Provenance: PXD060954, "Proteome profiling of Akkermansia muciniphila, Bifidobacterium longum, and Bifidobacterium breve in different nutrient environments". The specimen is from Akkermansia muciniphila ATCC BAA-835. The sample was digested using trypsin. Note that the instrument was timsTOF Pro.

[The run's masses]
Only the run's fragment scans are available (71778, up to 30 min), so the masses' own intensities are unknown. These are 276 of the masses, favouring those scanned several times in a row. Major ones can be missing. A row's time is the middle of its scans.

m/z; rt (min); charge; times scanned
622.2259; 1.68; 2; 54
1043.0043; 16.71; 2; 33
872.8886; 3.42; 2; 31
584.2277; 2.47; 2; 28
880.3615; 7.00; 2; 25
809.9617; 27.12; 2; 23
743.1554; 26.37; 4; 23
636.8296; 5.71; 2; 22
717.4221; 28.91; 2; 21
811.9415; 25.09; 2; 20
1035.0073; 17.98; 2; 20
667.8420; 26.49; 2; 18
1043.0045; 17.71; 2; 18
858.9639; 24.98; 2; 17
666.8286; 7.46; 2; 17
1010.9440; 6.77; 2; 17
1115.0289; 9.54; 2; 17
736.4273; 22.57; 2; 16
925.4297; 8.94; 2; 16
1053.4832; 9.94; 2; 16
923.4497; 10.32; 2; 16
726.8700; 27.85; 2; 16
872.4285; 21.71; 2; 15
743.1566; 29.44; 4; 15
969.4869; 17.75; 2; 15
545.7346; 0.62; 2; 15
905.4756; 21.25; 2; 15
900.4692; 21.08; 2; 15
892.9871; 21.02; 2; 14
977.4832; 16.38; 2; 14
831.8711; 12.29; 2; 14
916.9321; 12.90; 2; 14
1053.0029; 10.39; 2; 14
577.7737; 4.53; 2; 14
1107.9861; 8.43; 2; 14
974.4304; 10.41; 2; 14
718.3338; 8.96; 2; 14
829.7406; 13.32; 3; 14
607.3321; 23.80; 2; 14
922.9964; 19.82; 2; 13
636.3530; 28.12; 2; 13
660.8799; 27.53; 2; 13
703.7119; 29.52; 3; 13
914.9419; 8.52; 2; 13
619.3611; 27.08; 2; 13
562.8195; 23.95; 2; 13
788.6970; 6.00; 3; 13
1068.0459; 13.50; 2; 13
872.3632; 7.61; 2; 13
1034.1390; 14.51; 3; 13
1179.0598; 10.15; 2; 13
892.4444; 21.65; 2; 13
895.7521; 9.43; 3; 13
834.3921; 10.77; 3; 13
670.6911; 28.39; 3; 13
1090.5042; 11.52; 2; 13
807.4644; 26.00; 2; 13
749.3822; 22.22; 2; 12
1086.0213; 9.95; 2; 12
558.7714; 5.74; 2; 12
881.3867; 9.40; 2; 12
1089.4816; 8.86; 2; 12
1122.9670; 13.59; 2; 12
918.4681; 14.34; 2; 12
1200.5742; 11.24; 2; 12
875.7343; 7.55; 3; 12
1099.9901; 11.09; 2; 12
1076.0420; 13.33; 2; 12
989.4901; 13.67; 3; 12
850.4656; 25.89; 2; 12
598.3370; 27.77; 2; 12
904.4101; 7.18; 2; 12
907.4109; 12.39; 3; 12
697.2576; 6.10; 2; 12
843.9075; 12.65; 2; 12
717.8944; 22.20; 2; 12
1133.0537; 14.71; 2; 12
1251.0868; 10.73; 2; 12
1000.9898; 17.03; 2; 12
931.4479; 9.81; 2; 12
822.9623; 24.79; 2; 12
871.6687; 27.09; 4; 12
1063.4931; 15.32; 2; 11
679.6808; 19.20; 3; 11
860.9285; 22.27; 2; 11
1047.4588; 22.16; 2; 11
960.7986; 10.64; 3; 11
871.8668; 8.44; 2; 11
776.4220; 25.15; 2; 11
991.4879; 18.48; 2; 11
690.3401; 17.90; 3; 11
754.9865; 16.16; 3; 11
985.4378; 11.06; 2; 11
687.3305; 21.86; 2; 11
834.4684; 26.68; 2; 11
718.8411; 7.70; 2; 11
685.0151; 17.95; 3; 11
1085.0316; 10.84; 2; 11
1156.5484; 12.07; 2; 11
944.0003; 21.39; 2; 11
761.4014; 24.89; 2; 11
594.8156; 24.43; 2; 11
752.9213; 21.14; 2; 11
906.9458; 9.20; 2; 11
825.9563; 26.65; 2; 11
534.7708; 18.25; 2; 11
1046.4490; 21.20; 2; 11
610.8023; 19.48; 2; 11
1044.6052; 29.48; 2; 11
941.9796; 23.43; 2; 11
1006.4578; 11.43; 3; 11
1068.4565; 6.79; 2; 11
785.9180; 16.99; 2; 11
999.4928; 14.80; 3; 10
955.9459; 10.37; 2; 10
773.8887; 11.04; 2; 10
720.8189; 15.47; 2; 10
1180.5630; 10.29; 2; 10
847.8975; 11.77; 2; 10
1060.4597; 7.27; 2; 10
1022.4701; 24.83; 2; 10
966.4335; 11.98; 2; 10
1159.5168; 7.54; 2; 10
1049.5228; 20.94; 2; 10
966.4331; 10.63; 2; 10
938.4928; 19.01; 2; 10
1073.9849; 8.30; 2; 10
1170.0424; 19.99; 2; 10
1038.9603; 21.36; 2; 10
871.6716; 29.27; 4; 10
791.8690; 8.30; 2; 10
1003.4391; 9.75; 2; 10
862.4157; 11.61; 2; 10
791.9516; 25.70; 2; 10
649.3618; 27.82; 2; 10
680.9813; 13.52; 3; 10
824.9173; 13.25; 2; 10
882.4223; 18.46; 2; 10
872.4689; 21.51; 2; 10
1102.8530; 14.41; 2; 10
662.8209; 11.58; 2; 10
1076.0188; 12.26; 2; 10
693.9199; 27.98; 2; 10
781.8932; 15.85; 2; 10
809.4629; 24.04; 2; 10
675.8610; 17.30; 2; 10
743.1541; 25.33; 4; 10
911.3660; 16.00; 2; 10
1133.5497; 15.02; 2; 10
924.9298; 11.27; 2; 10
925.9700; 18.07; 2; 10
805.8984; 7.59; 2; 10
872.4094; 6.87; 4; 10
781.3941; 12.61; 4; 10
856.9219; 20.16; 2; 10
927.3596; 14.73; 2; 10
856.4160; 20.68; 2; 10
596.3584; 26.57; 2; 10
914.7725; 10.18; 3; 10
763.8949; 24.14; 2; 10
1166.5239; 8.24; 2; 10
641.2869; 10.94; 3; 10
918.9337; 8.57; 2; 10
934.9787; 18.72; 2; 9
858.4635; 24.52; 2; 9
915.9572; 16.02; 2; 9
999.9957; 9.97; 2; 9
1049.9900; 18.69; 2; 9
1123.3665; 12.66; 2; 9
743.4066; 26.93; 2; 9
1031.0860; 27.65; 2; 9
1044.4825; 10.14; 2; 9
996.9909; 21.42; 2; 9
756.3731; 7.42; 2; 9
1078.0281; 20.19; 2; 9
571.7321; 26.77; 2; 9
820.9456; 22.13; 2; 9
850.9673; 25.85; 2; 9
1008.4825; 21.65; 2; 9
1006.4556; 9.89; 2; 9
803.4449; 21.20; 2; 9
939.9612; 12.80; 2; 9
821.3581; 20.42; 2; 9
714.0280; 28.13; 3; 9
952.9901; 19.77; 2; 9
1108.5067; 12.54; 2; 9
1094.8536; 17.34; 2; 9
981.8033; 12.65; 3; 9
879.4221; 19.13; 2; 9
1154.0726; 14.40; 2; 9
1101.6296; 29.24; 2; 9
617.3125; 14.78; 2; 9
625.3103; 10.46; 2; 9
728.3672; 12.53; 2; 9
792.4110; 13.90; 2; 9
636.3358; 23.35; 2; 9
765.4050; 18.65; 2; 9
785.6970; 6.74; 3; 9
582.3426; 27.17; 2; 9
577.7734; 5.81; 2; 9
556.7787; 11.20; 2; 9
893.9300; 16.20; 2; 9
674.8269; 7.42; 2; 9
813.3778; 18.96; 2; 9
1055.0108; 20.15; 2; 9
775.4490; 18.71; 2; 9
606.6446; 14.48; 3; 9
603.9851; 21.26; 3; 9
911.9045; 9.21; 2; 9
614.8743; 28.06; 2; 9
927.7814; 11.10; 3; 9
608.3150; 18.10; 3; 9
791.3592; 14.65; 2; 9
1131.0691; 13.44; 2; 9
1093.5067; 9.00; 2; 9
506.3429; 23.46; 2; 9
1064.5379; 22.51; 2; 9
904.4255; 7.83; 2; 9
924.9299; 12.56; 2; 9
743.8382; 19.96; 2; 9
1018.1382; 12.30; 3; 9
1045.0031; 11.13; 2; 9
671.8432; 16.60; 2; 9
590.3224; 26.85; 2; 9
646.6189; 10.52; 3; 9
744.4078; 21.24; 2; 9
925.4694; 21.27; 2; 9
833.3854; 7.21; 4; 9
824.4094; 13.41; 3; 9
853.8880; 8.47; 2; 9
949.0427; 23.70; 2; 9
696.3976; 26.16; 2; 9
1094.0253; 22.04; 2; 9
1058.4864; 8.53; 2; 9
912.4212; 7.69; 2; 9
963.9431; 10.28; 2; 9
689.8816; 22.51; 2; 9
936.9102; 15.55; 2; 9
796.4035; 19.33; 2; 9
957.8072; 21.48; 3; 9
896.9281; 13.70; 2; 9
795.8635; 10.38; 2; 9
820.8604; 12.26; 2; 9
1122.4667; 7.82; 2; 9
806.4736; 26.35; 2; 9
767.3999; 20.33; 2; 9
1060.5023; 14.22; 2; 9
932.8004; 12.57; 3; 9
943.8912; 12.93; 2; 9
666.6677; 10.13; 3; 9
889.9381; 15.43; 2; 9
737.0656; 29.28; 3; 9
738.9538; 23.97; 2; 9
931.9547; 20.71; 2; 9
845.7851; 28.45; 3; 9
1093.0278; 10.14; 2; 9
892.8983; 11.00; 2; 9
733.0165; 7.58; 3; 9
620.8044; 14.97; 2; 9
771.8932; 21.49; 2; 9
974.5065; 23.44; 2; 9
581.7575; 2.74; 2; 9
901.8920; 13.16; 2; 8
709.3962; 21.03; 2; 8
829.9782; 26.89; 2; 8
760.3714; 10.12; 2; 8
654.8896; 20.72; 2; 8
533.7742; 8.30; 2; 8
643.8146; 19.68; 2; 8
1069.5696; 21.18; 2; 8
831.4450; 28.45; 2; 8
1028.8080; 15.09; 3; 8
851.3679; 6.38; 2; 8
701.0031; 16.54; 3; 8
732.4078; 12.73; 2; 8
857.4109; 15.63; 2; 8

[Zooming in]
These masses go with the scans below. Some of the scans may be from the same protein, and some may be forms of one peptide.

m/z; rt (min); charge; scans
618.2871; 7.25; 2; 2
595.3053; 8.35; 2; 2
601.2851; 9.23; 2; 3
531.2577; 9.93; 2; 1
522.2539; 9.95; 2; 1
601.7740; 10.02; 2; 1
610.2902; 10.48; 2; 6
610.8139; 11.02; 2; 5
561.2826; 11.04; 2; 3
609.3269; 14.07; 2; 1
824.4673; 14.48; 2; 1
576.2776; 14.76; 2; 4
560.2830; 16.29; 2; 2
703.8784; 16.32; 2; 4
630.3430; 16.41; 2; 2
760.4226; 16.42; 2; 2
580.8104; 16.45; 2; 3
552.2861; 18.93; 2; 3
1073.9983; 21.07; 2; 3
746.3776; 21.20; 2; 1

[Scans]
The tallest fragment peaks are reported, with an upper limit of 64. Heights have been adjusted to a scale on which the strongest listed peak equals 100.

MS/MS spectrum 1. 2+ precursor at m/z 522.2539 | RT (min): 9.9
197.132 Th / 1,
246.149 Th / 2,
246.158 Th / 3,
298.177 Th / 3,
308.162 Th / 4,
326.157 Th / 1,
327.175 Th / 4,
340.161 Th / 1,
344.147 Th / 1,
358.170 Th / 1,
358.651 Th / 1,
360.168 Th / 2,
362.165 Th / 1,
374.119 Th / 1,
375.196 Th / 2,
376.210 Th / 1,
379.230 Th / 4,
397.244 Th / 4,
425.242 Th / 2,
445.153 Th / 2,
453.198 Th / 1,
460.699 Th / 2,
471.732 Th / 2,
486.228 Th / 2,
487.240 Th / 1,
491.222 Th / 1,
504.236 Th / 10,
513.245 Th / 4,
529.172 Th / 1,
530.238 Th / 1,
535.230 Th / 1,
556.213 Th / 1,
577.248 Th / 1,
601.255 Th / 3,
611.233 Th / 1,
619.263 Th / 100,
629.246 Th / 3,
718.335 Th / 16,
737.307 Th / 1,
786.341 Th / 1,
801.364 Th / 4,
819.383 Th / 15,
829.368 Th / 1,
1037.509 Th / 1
Fragment ions: 246.16 is y2 +AR, 375.20 is y3 +E, 504.24 is y4 +E, 619.26 is y5 +D, 718.34 is y6 +V, 819.38 is y7 +T, 425.24 is b4, 358.17 is y3-17, 486.23 is y4-18, 601.26 is y5-18, 801.36 is y7-18, 308.16 is b3-18, 197.13 is a2, 298.18 is a3, 397.24 is a4, 513.25 is prec-18^2+, 344.15 is int. VDE, 374.12 is int. DEE, 445.15 is int. DEEA
Top hit: [Glu->pyro-Glu]-EITVDEEAR
Conf.: 70%
From: Transcription termination/antitermination protein NusA (nusA, B2UQQ4), if the peptide is right

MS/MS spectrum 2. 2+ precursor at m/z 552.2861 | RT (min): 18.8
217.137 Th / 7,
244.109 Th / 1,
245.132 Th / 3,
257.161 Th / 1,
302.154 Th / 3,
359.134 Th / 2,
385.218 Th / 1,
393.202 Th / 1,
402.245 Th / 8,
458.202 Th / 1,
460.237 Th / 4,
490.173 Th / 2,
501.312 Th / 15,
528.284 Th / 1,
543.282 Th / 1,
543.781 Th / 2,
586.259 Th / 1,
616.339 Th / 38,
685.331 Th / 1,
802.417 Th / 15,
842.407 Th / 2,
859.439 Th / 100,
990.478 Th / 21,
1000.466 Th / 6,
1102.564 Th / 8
Fragment ions: 402.25 is y3 +QVR, 501.31 is y4 +V, 616.34 is y5 +D, 802.42 is y6 +W, 859.44 is y7 +G, 990.48 is y8 +M, 245.13 is b2 +LM, 302.15 is b3 +G, 257.16 is y2-17, 385.22 is y3-17, 393.20 is y6-17^2+, 842.41 is y7-17, 217.14 is a2, 543.28 is prec-18^2+, 244.11 is int. GW, 359.13 is int. GWD, 458.20 is int. GWDV, 490.17 is int. MGWD, 543.78 is prec-18^2+ iso1
Top hit: LMGWDVQVR
Conf.: 99%
From: Transcription termination/antitermination protein NusA (nusA, B2UQQ4)

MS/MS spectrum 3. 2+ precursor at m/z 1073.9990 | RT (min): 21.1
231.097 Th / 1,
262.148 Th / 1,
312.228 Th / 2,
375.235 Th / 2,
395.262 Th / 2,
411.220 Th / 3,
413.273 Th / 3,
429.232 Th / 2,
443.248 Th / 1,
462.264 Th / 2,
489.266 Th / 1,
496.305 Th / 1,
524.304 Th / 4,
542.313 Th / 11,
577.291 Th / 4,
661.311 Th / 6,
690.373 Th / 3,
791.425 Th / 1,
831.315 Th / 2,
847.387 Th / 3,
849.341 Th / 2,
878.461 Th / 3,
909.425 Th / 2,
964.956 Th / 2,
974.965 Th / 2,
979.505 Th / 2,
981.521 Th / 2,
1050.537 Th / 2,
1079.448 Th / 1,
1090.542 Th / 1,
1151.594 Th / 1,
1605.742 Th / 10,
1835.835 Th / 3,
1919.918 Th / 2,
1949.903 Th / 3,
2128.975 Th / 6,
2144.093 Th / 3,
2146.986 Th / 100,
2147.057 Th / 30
Fragment ions: 262.15 is y2 +SR, 375.24 is y3 +L, 462.26 is y4 +S, 577.29 is y5 +D, 690.37 is y6 +I, 791.43 is y7 +T, 878.46 is y8 +S, 979.51 is y9 +T, 1050.54 is y10 +A, 1151.59 is y11 +T, 964.96 is y19^2+, 849.34 is b9, 831.32 is b9-18, 1079.45 is b11-18, 2146.99 is prec
Top hit: SMGN[Deamidated]GNSSLFTATSTIDSLSR
Conf.: 65%
Close rivals: SMGNGN[Deamidated]SSLFTATSTIDSLSR [15%]
The doubt is over which residue is modified.
From: Lipocalin-like domain-containing protein (Amuc_1202, B2URE2), if the peptide is right

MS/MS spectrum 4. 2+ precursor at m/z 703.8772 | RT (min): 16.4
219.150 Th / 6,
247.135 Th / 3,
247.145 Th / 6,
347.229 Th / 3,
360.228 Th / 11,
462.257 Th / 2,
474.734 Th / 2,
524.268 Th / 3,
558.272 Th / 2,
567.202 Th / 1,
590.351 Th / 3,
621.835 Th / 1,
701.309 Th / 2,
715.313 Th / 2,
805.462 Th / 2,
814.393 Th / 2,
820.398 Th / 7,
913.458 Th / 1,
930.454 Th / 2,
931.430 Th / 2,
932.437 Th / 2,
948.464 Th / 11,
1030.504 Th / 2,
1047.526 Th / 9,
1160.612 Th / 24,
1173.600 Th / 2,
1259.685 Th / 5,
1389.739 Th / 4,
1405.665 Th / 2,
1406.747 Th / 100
Fragment ions: 347.23 is y3 +LSK, 462.26 is y4 +D, 590.35 is y5 +K, 820.40 is y7 +DD, 948.46 is y8 +Q, 474.73 is y8^2+, 1047.53 is y9 +V, 524.27 is y9^2+, 1160.61 is y10 +I, 1259.69 is y11 +V, 247.15 is b2 +FV, 360.23 is b3 +I, 1173.60 is b10, 930.45 is y8-18, 931.43 is y8-17, 1030.50 is y9-17, 621.84 is y11-17^2+, 219.15 is a2, 1406.75 is prec, 932.44 is y8-17 iso1
Top hit: FVIVQDDKDLSK
Conf.: 99%
From: Transcription termination/antitermination protein NusA (nusA, B2UQQ4)

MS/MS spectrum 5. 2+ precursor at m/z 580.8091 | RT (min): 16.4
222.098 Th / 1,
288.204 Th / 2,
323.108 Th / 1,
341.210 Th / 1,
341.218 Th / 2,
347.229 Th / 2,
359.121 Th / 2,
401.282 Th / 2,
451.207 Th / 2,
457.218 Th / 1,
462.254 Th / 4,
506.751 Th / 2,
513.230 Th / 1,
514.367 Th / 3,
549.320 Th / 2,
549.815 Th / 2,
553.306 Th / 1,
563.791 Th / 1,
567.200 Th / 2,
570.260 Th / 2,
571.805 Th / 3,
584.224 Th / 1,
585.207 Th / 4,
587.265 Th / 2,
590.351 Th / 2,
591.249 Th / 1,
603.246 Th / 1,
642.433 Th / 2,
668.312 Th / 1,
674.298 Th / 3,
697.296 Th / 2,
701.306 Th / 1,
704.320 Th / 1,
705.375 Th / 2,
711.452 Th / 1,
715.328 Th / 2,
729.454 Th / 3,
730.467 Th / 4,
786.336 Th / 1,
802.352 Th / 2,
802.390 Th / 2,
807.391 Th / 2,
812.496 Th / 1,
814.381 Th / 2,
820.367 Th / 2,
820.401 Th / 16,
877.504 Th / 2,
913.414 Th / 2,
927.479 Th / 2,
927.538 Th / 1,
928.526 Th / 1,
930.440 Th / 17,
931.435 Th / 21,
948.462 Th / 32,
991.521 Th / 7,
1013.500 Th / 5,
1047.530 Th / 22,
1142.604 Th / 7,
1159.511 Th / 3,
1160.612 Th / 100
Relative to scan 4, this peptide measures about 246.14 Da lighter. Shared peaks include that scan's y3, y4, y5, y7, y8 and y9. Moved by the same mass: that scan's b10 to 927.48 (b8 here).
Fragment ions: 347.23 is y3 +LSK, 462.25 is y4 +D, 590.35 is y5 +K, 705.38 is y6 +D, 820.40 is y7 +D, 948.46 is y8 +Q, 1047.53 is y9 +V, 341.22 is b3 +IVQ, 814.38 is b7, 927.48 is b8 +L, 802.39 is y7-18, 930.44 is y8-18, 931.44 is y8-17, 571.81 is prec-18^2+, 1160.61 is prec, 359.12 is int. QDD
Top hit: IVQDDKDLSK
Conf.: 99%
From: Transcription termination/antitermination protein NusA (nusA, B2UQQ4)

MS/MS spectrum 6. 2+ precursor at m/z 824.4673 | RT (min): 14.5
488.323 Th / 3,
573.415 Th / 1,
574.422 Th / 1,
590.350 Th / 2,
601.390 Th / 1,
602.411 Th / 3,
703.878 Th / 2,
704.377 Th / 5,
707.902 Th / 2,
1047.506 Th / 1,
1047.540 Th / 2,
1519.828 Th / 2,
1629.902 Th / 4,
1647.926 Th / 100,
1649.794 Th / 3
Compared with scan 4, the neutral mass is about 241.18 Da heavier. Shared peaks include that scan's y5 and y9. Shifted by that mass: that scan's b2 to 488.32 (b4 here).
Fragment ions: 590.35 is y5, 1047.54 is y9, 703.88 is y12^2+ +FVI, 1519.83 is y13 +I, 488.32 is b4, 707.90 is b12^2+, 1647.93 is prec
Top hit: KIFVIVQDDKDLSK
Conf.: 90%
From: Transcription termination/antitermination protein NusA (nusA, B2UQQ4)

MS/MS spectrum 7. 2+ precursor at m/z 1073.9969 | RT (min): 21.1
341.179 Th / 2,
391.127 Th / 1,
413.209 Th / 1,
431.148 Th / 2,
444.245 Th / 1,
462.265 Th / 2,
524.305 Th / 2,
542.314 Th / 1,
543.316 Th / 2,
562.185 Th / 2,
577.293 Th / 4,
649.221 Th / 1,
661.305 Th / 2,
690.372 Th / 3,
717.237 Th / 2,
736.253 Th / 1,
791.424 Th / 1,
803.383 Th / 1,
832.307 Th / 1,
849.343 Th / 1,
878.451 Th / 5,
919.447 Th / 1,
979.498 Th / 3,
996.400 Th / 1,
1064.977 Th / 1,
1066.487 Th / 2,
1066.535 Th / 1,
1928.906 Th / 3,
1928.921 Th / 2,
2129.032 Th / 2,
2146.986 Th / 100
Fragment ions: 462.27 is y4, 577.29 is y5 +D, 690.37 is y6 +I, 791.42 is y7 +T, 878.45 is y8 +S, 979.50 is y9 +T, 1928.92 is y19, 391.13 is b4, 562.19 is b6 +GN, 649.22 is b7 +S, 736.25 is b8 +S, 849.34 is b9 +L, 996.40 is b10 +F, 832.31 is b9-17, 1064.98 is prec-18^2+, 2146.99 is prec
Top hit: SMGN[Deamidated]GNSSLFTATSTIDSLSR
Conf.: 95%
From: Lipocalin-like domain-containing protein (Amuc_1202, B2URE2)

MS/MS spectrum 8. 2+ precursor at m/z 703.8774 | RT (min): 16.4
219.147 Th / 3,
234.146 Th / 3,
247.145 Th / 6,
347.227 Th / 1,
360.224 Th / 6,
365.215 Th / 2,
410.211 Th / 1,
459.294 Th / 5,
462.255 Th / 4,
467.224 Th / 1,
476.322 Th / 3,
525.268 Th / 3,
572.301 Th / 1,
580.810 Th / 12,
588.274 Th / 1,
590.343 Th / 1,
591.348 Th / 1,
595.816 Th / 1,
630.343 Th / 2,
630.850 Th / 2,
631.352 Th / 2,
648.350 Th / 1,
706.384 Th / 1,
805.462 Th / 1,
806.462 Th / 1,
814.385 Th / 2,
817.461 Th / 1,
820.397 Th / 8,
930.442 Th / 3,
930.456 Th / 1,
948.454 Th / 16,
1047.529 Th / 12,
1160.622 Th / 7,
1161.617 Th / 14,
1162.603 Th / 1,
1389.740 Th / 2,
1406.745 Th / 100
The same precursor as scan 4 and at about the same time. Shared peaks include that scan's b3, y3, y4, y5, y7, y8, y9 and y10.
Fragment ions: 234.15 is y2 +SK, 347.23 is y3 +L, 462.26 is y4 +D, 590.34 is y5 +K, 820.40 is y7 +DD, 948.45 is y8 +Q, 1047.53 is y9 +V, 1160.62 is y10 +I, 580.81 is y10^2+, 630.34 is y11^2+ +V, 247.15 is b2 +FV, 360.22 is b3 +I, 459.29 is b4 +V, 930.46 is y8-18, 572.30 is y10-17^2+, 219.15 is a2, 1406.75 is prec, 630.85 is y11^2+ iso1, 631.35 is y11^2+ iso2
Top hit: FVIVQDDKDLSK
Conf.: 99%
From: Transcription termination/antitermination protein NusA (nusA, B2UQQ4)

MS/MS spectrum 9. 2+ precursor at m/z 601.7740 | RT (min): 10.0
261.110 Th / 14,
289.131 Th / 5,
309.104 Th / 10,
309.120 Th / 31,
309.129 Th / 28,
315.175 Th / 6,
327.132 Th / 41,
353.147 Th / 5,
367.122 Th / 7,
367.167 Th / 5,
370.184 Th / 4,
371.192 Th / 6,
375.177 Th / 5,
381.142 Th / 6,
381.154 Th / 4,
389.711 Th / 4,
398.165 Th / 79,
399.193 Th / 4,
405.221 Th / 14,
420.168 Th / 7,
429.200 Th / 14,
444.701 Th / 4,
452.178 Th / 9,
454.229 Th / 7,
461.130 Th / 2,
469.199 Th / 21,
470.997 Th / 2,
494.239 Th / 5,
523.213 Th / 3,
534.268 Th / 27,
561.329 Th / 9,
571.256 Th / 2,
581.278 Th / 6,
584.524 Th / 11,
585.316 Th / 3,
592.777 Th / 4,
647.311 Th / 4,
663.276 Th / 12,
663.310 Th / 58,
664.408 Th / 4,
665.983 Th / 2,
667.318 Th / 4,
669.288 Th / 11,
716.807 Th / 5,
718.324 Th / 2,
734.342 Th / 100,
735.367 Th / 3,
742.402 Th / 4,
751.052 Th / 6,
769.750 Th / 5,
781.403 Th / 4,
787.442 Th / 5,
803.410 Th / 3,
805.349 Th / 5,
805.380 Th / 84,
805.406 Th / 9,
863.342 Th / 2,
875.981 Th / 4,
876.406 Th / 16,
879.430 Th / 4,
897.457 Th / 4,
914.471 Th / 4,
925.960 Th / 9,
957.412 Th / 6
Fragment ions: 405.22 is y3 +VMR, 534.27 is y4 +E, 663.31 is y5 +E, 734.34 is y6 +A, 805.38 is y7 +A, 876.41 is y8 +A, 327.13 is b3 +[Gln->pyro-Glu]-QSQ, 398.17 is b4 +A, 469.20 is b5 +A, 669.29 is b7 +AE, 289.13 is y2-17, 494.24 is y9-17^2+, 309.12 is b3-18, 381.14 is b4-17, 452.18 is b5-17, 523.21 is b6-17, 592.78 is prec-18^2+
Top hit: [Gln->pyro-Glu]-QSQAAAEEVMR
Conf.: 99%
From: Transcription termination/antitermination protein NusA (nusA, B2UQQ4)

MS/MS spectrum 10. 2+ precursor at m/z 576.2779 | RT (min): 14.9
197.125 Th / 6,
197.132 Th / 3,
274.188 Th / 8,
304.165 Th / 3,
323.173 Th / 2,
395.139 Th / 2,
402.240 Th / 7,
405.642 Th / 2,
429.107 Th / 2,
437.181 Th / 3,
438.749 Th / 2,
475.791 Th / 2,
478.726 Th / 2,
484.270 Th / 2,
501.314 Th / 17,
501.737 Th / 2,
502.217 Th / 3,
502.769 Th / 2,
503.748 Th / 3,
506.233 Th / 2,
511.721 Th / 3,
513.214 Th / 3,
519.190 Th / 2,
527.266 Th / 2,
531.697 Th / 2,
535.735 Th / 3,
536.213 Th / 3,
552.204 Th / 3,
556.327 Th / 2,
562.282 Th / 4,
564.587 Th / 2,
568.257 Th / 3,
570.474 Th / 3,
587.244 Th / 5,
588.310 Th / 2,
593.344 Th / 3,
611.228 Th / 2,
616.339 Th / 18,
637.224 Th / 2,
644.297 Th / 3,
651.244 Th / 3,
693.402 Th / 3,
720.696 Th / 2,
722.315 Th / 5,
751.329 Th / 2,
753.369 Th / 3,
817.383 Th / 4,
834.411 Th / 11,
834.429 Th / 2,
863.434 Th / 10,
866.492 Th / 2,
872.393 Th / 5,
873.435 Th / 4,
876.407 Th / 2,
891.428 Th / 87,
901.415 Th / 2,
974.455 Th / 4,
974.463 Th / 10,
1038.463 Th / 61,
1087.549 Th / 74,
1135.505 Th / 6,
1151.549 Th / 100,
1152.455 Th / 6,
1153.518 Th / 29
Compared with scan 2, the neutral mass is about 47.98 Da heavier. Shared peaks include that scan's y3, y4 and y5. Moved by the same mass: that scan's y8 to 1038.46.
Fragment ions: 274.19 is y2 +VR, 402.24 is y3 +Q, 501.31 is y4 +V, 616.34 is y5 +D, 834.41 is y6 +W[Dioxidation], 891.43 is y7 +G, 1038.46 is y8 +M[Oxidation], 536.21 is b4, 651.24 is b5 +D, 817.38 is y6-17, 873.44 is y7-18, 974.46 is y8-64, 587.24 is b5-64, 1151.55 is prec
Top hit: LM[Oxidation]GW[Dioxidation]DVQVR
Conf.: 90%
From: Transcription termination/antitermination protein NusA (nusA, B2UQQ4)

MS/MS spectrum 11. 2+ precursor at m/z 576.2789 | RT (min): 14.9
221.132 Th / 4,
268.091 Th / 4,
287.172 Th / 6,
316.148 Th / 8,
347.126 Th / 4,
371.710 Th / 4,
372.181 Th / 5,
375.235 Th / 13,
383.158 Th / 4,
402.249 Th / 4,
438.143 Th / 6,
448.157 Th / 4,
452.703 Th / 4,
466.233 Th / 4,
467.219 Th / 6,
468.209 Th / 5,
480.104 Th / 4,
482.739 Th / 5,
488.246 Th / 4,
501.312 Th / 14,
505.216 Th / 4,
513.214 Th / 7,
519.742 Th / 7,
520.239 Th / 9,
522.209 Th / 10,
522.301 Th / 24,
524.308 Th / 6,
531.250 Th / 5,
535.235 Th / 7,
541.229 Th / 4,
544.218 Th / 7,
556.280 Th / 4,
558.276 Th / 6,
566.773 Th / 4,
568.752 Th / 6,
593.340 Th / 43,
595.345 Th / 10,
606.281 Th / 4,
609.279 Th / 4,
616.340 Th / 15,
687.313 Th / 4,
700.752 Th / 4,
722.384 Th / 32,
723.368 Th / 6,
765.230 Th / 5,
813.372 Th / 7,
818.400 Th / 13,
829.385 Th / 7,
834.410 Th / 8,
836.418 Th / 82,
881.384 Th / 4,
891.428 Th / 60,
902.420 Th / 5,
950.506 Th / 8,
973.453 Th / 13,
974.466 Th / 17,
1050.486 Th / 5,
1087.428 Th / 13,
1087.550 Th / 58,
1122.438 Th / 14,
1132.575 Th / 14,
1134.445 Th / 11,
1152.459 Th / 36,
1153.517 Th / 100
Fragment ions: 402.25 is y3 +QVR, 501.31 is y4 +V, 616.34 is y5 +D, 834.41 is y6 +W[Dioxidation], 891.43 is y7 +G, 519.74 is y8^2+ +M[Oxidation], 974.47 is y8-64, 520.24 is y8^2+ iso1
Top hit: LM[Oxidation]GW[Dioxidation]DVQVR
Conf.: 40%
From: Transcription termination/antitermination protein NusA (nusA, B2UQQ4), if the peptide is right

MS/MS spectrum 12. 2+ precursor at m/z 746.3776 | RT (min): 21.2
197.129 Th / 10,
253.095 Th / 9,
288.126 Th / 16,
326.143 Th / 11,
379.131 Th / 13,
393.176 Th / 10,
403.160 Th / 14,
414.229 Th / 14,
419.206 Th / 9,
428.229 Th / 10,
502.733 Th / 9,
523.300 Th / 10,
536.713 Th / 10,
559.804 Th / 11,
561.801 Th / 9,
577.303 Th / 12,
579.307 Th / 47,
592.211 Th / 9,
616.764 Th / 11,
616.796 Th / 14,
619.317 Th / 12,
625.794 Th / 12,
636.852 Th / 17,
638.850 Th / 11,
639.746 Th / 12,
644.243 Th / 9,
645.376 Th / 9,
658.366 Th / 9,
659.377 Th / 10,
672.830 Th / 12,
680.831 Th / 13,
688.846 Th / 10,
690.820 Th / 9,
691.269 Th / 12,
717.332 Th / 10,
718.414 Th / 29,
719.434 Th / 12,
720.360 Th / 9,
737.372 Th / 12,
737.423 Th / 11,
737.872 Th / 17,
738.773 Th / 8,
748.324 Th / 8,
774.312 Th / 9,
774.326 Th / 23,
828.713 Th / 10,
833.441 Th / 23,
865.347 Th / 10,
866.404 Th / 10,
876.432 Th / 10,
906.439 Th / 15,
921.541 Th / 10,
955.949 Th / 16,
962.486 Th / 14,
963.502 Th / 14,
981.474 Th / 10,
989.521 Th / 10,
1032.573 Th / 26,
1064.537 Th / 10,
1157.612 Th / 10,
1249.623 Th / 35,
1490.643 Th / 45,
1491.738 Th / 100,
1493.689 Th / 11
Fragment ions: 718.41 is y6, 833.44 is y7 +D, 962.49 is y8 +E, 1249.62 is y10 +WT, 774.33 is b6, 616.80 is y10-17^2+, 680.83 is y11-18^2+, 737.37 is prec-18^2+, 737.87 is prec-17^2+, 1491.74 is prec
Top hit: LEWTEDPVTFVR
Conf.: 65%
From: Transcription termination/antitermination protein NusA (nusA, B2UQQ4), if the peptide is right

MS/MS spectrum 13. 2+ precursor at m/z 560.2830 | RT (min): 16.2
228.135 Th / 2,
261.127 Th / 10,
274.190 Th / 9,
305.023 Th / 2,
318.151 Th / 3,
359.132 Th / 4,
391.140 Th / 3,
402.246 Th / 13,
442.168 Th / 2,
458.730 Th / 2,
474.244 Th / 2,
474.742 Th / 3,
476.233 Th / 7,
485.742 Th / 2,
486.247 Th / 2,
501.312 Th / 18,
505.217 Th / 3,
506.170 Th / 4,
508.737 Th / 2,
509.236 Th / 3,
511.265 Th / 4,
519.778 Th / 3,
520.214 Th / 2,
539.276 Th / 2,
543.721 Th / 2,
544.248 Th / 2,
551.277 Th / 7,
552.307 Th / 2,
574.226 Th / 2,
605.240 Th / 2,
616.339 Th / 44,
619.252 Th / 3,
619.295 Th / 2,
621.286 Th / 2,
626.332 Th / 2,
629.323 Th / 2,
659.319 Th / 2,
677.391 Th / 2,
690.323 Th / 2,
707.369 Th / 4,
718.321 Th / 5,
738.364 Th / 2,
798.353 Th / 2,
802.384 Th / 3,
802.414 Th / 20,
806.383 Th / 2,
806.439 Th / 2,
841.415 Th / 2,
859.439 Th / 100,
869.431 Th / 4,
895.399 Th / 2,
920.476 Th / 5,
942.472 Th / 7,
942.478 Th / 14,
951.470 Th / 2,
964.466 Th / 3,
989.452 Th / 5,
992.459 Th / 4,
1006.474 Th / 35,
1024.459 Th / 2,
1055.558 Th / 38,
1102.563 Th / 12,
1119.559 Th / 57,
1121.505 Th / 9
Relative to scan 2, this peptide measures about 15.99 Da heavier. Shared peaks include scan 2's y3, y4, y5, y6 and y7. Moved by the same mass: that scan's b2 to 261.13, b3 to 318.15, y8 to 1006.47.
Fragment ions: 274.19 is y2 +VR, 402.25 is y3 +Q, 501.31 is y4 +V, 616.34 is y5 +D, 802.41 is y6 +W, 859.44 is y7 +G, 1006.47 is y8 +M[Oxidation], 261.13 is b2 +LM[Oxidation], 318.15 is b3 +G, 619.25 is b5 +WD, 718.32 is b6 +V, 942.48 is y8-64, 989.45 is y8-17, 690.32 is a6, 551.28 is prec-18^2+, 1119.56 is prec, 228.14 is int. VQ, 359.13 is int. GWD, 391.14 is int. M[Oxidation]GW, 506.17 is int. M[Oxidation]GWD
Top hit: LM[Oxidation]GWDVQVR
Conf.: 99%
From: Transcription termination/antitermination protein NusA (nusA, B2UQQ4)

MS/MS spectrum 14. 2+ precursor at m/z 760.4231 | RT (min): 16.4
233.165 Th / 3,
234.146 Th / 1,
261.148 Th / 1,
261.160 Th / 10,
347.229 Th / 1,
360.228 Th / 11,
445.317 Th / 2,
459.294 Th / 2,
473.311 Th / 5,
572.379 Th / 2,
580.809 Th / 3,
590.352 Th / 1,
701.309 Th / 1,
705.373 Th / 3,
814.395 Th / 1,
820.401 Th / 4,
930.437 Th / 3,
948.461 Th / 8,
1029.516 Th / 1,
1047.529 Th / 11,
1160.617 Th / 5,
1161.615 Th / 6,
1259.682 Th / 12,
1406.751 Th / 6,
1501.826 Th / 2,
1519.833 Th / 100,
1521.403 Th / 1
Compared with scan 8, this peptide measures about 113.09 Da heavier. Shared peaks include scan 8's y2, y3, y5, y7, y8, y9, y10 and y10^2+. Moved by the same mass: scan 8's b2 to 360.23 (b3 here), b3 to 473.31 (b4 here), b4 to 572.38 (b5 here).
Fragment ions: 234.15 is y2 +SK, 347.23 is y3 +L, 590.35 is y5 +KD, 705.37 is y6 +D, 820.40 is y7 +D, 948.46 is y8 +Q, 1047.53 is y9 +V, 1160.62 is y10 +I, 580.81 is y10^2+, 1259.68 is y11 +V, 1406.75 is y12 +F, 261.16 is b2 +IF, 360.23 is b3 +V, 473.31 is b4 +I, 572.38 is b5 +V, 1029.52 is y9-18, 233.17 is a2, 445.32 is a4, 1519.83 is prec, 459.29 is int. FVIV, 1161.62 is y10 iso1
Top hit: IFVIVQDDKDLSK
Conf.: 99%
From: Transcription termination/antitermination protein NusA (nusA, B2UQQ4)

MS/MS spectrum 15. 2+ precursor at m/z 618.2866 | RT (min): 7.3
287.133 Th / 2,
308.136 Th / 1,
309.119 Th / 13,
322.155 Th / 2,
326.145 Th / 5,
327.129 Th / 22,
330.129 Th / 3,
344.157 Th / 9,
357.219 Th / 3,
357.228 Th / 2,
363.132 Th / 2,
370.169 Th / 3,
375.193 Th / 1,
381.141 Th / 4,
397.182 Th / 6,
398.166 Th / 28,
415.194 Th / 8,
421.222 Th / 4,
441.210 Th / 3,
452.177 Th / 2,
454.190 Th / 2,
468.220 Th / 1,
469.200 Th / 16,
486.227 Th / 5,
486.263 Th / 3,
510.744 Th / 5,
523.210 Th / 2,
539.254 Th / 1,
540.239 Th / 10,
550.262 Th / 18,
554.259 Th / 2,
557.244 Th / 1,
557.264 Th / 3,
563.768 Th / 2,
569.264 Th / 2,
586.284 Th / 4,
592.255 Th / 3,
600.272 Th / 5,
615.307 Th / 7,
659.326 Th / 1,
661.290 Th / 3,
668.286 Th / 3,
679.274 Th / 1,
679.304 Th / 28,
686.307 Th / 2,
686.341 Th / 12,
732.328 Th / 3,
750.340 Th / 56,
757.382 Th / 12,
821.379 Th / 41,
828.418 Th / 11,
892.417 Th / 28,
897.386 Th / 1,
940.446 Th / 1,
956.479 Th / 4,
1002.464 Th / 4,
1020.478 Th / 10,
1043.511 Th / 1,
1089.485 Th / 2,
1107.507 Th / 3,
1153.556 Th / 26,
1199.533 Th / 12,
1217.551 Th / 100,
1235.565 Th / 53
Fragment ions: 322.16 is y2 +M[Oxidation]R, 421.22 is y3 +V, 550.26 is y4 +E, 679.30 is y5 +E, 750.34 is y6 +A, 821.38 is y7 +A, 892.42 is y8 +A, 1020.48 is y9 +Q, 510.74 is y9^2+, 1107.51 is y10 +S, 554.26 is y10^2+, 344.16 is b3 +QSQ, 415.19 is b4 +A, 486.23 is b5 +A, 557.26 is b6 +A, 686.31 is b7 +E, 486.26 is y4-64, 615.31 is y5-64, 661.29 is y5-18, 686.34 is y6-64, 732.33 is y6-18, 757.38 is y7-64, 828.42 is y8-64, 956.48 is y9-64, 1002.46 is y9-18, 1043.51 is y10-64, 1089.49 is y10-18, 326.15 is b3-18, 327.13 is b3-17, 397.18 is b4-18, 398.17 is b4-17, 468.22 is b5-18, 469.20 is b5-17, 539.25 is b6-18, 540.24 is b6-17, 897.39 is b9-17, 586.28 is prec-64^2+, 1235.57 is prec, 287.13 is int. SQA, 330.13 is int. AEE
Top hit: QSQAAAEEVM[Oxidation]R
Conf.: 99%
From: Transcription termination/antitermination protein NusA (nusA, B2UQQ4)

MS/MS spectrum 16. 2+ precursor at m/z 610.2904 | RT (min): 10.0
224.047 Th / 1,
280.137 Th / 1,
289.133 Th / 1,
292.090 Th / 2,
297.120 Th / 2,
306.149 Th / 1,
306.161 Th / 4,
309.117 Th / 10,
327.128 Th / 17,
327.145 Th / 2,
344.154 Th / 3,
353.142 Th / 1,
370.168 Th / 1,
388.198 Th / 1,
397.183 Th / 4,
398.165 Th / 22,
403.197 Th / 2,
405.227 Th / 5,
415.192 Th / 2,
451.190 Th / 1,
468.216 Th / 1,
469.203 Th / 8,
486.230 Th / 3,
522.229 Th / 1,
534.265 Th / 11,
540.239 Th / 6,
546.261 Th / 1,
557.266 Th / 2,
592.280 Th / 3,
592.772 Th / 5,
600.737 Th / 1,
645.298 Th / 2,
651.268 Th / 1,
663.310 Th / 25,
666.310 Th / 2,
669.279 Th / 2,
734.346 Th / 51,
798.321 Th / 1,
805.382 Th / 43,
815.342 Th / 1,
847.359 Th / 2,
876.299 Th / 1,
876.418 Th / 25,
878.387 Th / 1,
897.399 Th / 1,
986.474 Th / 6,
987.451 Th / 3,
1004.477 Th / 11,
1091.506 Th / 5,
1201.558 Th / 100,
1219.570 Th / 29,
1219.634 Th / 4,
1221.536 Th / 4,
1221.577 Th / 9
Against scan 15, the neutral mass is about 15.99 Da lighter. The peaks in common include scan 15's b3, b4, b5 and b6. Moved by the same mass: scan 15's y2 to 306.16, y3 to 405.23, y4 to 534.27, y5 to 663.31, y6 to 734.35.
Fragment ions: 306.16 is y2 +MR, 405.23 is y3 +V, 534.27 is y4 +E, 663.31 is y5 +E, 734.35 is y6 +A, 805.38 is y7 +A, 403.20 is y7^2+, 876.42 is y8 +A, 1004.48 is y9 +Q, 1091.51 is y10 +S, 546.26 is y10^2+, 344.15 is b3 +QSQ, 415.19 is b4 +A, 486.23 is b5 +A, 557.27 is b6 +A, 815.34 is b8 +EE, 289.13 is y2-17, 388.20 is y3-17, 645.30 is y5-18, 986.47 is y9-18, 987.45 is y9-17, 327.13 is b3-17, 397.18 is b4-18, 398.17 is b4-17, 468.22 is b5-18, 469.20 is b5-17, 540.24 is b6-17, 669.28 is b7-17, 798.32 is b8-17, 897.40 is b9-17, 1219.57 is prec
Top hit: QSQAAAEEVMR
Conf.: 99%
From: Transcription termination/antitermination protein NusA (nusA, B2UQQ4)

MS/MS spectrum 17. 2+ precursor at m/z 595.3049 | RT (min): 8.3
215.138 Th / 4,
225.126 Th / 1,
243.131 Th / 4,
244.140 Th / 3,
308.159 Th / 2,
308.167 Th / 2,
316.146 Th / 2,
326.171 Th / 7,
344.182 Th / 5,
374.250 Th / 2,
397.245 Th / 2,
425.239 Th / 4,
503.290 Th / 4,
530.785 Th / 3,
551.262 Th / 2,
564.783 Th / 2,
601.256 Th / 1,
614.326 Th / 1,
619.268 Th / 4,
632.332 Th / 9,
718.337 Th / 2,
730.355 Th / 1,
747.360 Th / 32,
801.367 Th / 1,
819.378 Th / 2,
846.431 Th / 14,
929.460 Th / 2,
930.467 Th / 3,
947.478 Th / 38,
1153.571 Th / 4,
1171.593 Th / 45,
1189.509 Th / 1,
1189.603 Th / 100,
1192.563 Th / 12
Fragment ions: 374.25 is y3 +ARK, 503.29 is y4 +E, 632.33 is y5 +E, 747.36 is y6 +D, 846.43 is y7 +V, 947.48 is y8 +T, 530.79 is y9^2+ +I, 243.13 is b2 +EI, 344.18 is b3 +T, 614.33 is y5-18, 308.16 is y5-17^2+, 929.46 is y8-18, 930.47 is y8-17, 225.13 is b2-18, 326.17 is b3-18, 425.24 is b4-18, 215.14 is a2, 1189.60 is prec
Top hit: EITVDEEARK
Conf.: 99%
From: Transcription termination/antitermination protein NusA (nusA, B2UQQ4)

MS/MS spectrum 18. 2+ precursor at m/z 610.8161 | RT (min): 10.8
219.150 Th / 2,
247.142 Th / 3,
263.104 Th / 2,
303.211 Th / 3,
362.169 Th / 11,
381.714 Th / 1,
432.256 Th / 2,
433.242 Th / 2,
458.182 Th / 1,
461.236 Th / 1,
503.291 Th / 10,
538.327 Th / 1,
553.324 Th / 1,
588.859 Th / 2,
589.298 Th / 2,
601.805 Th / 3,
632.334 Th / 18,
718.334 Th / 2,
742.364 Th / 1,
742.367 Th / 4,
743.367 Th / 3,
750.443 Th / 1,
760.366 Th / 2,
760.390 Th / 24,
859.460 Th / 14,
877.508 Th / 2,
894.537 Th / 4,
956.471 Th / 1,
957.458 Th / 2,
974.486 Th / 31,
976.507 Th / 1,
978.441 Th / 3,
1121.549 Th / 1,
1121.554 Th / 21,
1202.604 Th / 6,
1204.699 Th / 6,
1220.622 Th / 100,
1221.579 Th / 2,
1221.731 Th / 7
Fragment ions: 303.21 is y2 +KR, 432.26 is y3 +E, 503.29 is y4 +A, 632.33 is y5 +E, 760.39 is y6 +Q, 859.46 is y7 +V, 974.49 is y8 +D, 1121.55 is y9 +F, 247.14 is b2 +VF, 362.17 is b3 +D, 461.24 is b4 +V, 589.30 is b5 +Q, 718.33 is b6 +E, 743.37 is y6-17, 956.47 is y8-18, 957.46 is y8-17, 219.15 is a2, 433.24 is a4, 601.81 is prec-18^2+, 1220.62 is prec, 263.10 is int. FD
Top hit: VFDVQEAEKR
Conf.: 99%
From: Transcription termination/antitermination protein NusA (nusA, B2UQQ4)

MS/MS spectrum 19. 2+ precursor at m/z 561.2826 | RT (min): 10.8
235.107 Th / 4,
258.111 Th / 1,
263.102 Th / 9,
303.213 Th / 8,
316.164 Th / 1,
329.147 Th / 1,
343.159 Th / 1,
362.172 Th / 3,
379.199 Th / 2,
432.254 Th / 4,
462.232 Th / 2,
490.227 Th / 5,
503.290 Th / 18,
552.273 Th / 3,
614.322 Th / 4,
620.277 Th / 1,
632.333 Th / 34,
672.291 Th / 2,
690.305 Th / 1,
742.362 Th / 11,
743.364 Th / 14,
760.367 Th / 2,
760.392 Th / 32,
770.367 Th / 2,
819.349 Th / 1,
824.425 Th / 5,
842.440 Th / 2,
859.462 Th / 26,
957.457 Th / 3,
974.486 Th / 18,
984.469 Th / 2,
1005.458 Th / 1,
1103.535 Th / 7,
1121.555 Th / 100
Relative to scan 18, the neutral mass is about 99.07 Da lighter. Recurring here: scan 18's y2, y3, y4, y5, y6, y7 and y8. Moved by the same mass: scan 18's b3 to 263.10 (b2 here), b4 to 362.17 (b3 here), b5 to 490.23 (b4 here).
Fragment ions: 303.21 is y2 +KR, 432.25 is y3 +E, 503.29 is y4 +A, 632.33 is y5 +E, 760.39 is y6 +Q, 859.46 is y7 +V, 974.49 is y8 +D, 263.10 is b2 +FD, 362.17 is b3 +V, 490.23 is b4 +Q, 690.31 is b6 +EA, 819.35 is b7 +E, 614.32 is y5-18, 743.36 is y6-17, 842.44 is y7-17, 957.46 is y8-17, 672.29 is b6-18, 235.11 is a2, 462.23 is a4, 552.27 is prec-18^2+, 1121.56 is prec, 329.15 is int. QEA, 343.16 is int. DVQ
Top hit: FDVQEAEKR
Conf.: 99%
From: Transcription termination/antitermination protein NusA (nusA, B2UQQ4)

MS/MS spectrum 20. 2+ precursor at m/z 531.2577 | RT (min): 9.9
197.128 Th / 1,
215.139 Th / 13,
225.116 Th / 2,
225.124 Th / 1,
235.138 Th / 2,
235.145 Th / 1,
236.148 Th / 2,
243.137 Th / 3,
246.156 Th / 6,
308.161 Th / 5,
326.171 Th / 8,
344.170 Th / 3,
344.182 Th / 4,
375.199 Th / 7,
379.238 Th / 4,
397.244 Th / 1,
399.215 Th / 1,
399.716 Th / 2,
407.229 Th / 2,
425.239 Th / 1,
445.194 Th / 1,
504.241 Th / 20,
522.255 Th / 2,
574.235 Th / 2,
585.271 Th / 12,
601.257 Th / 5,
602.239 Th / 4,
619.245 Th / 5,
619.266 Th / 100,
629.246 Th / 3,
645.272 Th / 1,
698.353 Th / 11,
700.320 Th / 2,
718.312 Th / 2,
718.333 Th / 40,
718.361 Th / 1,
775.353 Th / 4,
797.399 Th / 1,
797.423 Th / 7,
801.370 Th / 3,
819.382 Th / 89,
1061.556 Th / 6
Compared with scan 17, the neutral mass is about 128.09 Da lighter. The peaks in common include that scan's b2 and b3. Moved by the same mass: that scan's y3 to 246.16 (y2 here), y4 to 375.20 (y3 here), y5 to 504.24 (y4 here), y6 to 619.27 (y5 here), y7 to 718.33 (y6 here).
Fragment ions: 246.16 is y2 +AR, 375.20 is y3 +E, 504.24 is y4 +E, 619.27 is y5 +D, 718.33 is y6 +V, 819.38 is y7 +T, 243.14 is b2 +EI, 344.18 is b3 +T, 601.26 is y5-18, 602.24 is y5-17, 700.32 is y6-18, 801.37 is y7-18, 225.12 is b2-18, 326.17 is b3-18, 425.24 is b4-18, 215.14 is a2, 522.26 is prec-18^2+, 445.19 is int. TVDE
Top hit: EITVDEEAR
Conf.: 99%
From: Transcription termination/antitermination protein NusA (nusA, B2UQQ4)

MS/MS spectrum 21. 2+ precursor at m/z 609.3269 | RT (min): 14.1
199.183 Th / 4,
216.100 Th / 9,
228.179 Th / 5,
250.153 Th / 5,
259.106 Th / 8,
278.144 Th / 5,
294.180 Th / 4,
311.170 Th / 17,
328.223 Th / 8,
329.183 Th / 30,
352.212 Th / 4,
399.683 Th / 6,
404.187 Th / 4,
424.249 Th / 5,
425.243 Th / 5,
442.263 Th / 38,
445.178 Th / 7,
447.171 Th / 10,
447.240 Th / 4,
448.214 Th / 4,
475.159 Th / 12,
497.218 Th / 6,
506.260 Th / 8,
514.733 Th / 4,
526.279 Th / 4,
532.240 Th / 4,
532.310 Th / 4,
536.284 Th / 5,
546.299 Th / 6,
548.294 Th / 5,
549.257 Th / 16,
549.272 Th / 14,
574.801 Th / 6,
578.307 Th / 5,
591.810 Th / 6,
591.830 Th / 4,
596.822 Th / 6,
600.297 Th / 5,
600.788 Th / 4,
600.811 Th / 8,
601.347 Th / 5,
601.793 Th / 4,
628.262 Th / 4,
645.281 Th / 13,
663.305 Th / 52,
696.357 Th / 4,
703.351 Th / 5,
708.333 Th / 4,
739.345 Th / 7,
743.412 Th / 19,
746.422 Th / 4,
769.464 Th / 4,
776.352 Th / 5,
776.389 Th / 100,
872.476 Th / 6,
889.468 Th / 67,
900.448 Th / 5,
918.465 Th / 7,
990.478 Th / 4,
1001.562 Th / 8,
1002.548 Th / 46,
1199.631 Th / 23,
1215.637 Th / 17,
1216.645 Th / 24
Fragment ions: 448.21 is y4, 549.26 is y5 +T, 663.31 is y6 +N, 776.39 is y7 +L, 889.47 is y8 +I, 1002.55 is y9 +L, 216.10 is b2 +NT, 329.18 is b3 +L, 442.26 is b4 +I, 532.24 is y5-17, 311.17 is b3-18, 424.25 is b4-18, 425.24 is b4-17, 600.81 is prec-17^2+, 328.22 is int. TLI
Top hit: NTLILNTDGTR
Conf.: 99%
From: Lipocalin-like domain-containing protein (Amuc_1202, B2URE2)

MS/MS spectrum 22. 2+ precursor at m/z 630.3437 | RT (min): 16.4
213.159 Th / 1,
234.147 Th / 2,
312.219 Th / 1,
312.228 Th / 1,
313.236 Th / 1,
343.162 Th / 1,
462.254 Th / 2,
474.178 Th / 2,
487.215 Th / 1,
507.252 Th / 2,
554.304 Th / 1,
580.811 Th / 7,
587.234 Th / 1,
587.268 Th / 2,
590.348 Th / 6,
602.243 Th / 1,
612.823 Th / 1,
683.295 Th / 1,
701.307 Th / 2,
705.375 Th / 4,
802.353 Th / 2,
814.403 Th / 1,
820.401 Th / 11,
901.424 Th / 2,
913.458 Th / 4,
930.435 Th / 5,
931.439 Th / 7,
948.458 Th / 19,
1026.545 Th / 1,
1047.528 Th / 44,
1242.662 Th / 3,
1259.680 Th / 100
Compared with scan 5, this peptide measures about 99.07 Da heavier. Recurring here: scan 5's y4, y5, y6, y7, y8 and y9. Moved by the same mass: that scan's b7 to 913.46 (b8 here), b8 to 1026.55 (b9 here).
Fragment ions: 234.15 is y2 +SK, 462.25 is y4 +DL, 590.35 is y5 +K, 705.38 is y6 +D, 820.40 is y7 +D, 948.46 is y8 +Q, 1047.53 is y9 +V, 580.81 is y10^2+ +I, 213.16 is b2 +VI, 312.23 is b3 +V, 913.46 is b8, 1026.55 is b9 +L, 931.44 is y8-17, 1259.68 is prec, 343.16 is int. VQD, 474.18 is int. DDKD, 487.22 is int. QDDK
Top hit: VIVQDDKDLSK
Conf.: 99%
From: Transcription termination/antitermination protein NusA (nusA, B2UQQ4)

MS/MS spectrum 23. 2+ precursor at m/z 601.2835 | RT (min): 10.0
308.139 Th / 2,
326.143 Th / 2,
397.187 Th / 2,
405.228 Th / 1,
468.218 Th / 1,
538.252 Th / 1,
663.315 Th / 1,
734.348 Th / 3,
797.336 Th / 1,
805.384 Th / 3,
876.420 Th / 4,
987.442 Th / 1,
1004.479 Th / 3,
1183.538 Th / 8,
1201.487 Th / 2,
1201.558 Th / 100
Relative to scan 16, the neutral mass is about 18.01 Da lighter. The peaks in common include scan 16's y3, y5, y6, y7, y8 and y9. Moved by the same mass: scan 16's b3 to 326.14, b4 to 397.19, b5 to 468.22, b8 to 797.34.
Fragment ions: 405.23 is y3 +VMR, 663.32 is y5 +EE, 734.35 is y6 +A, 805.38 is y7 +A, 876.42 is y8 +A, 1004.48 is y9 +Q, 326.14 is b3 +QS[Dehydrated]Q, 397.19 is b4 +A, 468.22 is b5 +A, 797.34 is b8 +AEE, 987.44 is y9-17, 308.14 is b3-18, 1201.56 is prec
Top hit: QS[Dehydrated]QAAAEEVMR
Conf.: 90%
From: Transcription termination/antitermination protein NusA (nusA, B2UQQ4)

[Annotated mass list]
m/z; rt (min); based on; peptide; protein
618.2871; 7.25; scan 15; QSQAAAEEVM[Oxidation]R; nusA
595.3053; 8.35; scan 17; EITVDEEARK; nusA
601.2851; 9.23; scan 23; QS[Dehydrated]QAAAEEVMR; nusA
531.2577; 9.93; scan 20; EITVDEEAR; nusA
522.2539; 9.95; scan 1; [Glu->pyro-Glu]-EITVDEEAR (uncertain); nusA, if the peptide is right
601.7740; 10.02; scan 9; [Gln->pyro-Glu]-QSQAAAEEVMR; nusA
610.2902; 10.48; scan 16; QSQAAAEEVMR; nusA
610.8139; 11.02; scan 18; VFDVQEAEKR; nusA
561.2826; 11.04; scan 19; FDVQEAEKR; nusA
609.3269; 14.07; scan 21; NTLILNTDGTR; Lipocalin-like domain-containing protein (B2URE2)
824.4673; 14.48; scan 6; KIFVIVQDDKDLSK; nusA
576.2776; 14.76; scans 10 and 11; LM[Oxidation]GW[Dioxidation]DVQVR; nusA
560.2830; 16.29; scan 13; LM[Oxidation]GWDVQVR; nusA
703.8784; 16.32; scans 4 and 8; FVIVQDDKDLSK; nusA
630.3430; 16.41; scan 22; VIVQDDKDLSK; nusA
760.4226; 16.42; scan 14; IFVIVQDDKDLSK; nusA
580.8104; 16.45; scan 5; IVQDDKDLSK; nusA
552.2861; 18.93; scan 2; LMGWDVQVR; nusA
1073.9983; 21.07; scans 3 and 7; SMGN[Deamidated]GNSSLFTATSTIDSLSR; Lipocalin-like domain-containing protein (B2URE2)
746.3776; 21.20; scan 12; LEWTEDPVTFVR (uncertain); nusA, if the peptide is right

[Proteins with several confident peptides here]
- Scans 2, 4, 5, 6, 8, 9, 10, 13, 14, 15, 16, 17, 18, 19, 20, 22 and 23: 11 peptides of Transcription termination/antitermination protein NusA (nusA, B2UQQ4). These scans cover residues 299-321 and 336-365 of its 431 residues. Scans 1, 11 and 12 may belong here too.
- Scans 7 and 21: 2 peptides of Lipocalin-like domain-containing protein (Amuc_1202, B2URE2). These scans cover residues 78-109 of its 121 residues. Scan 3 may belong here too.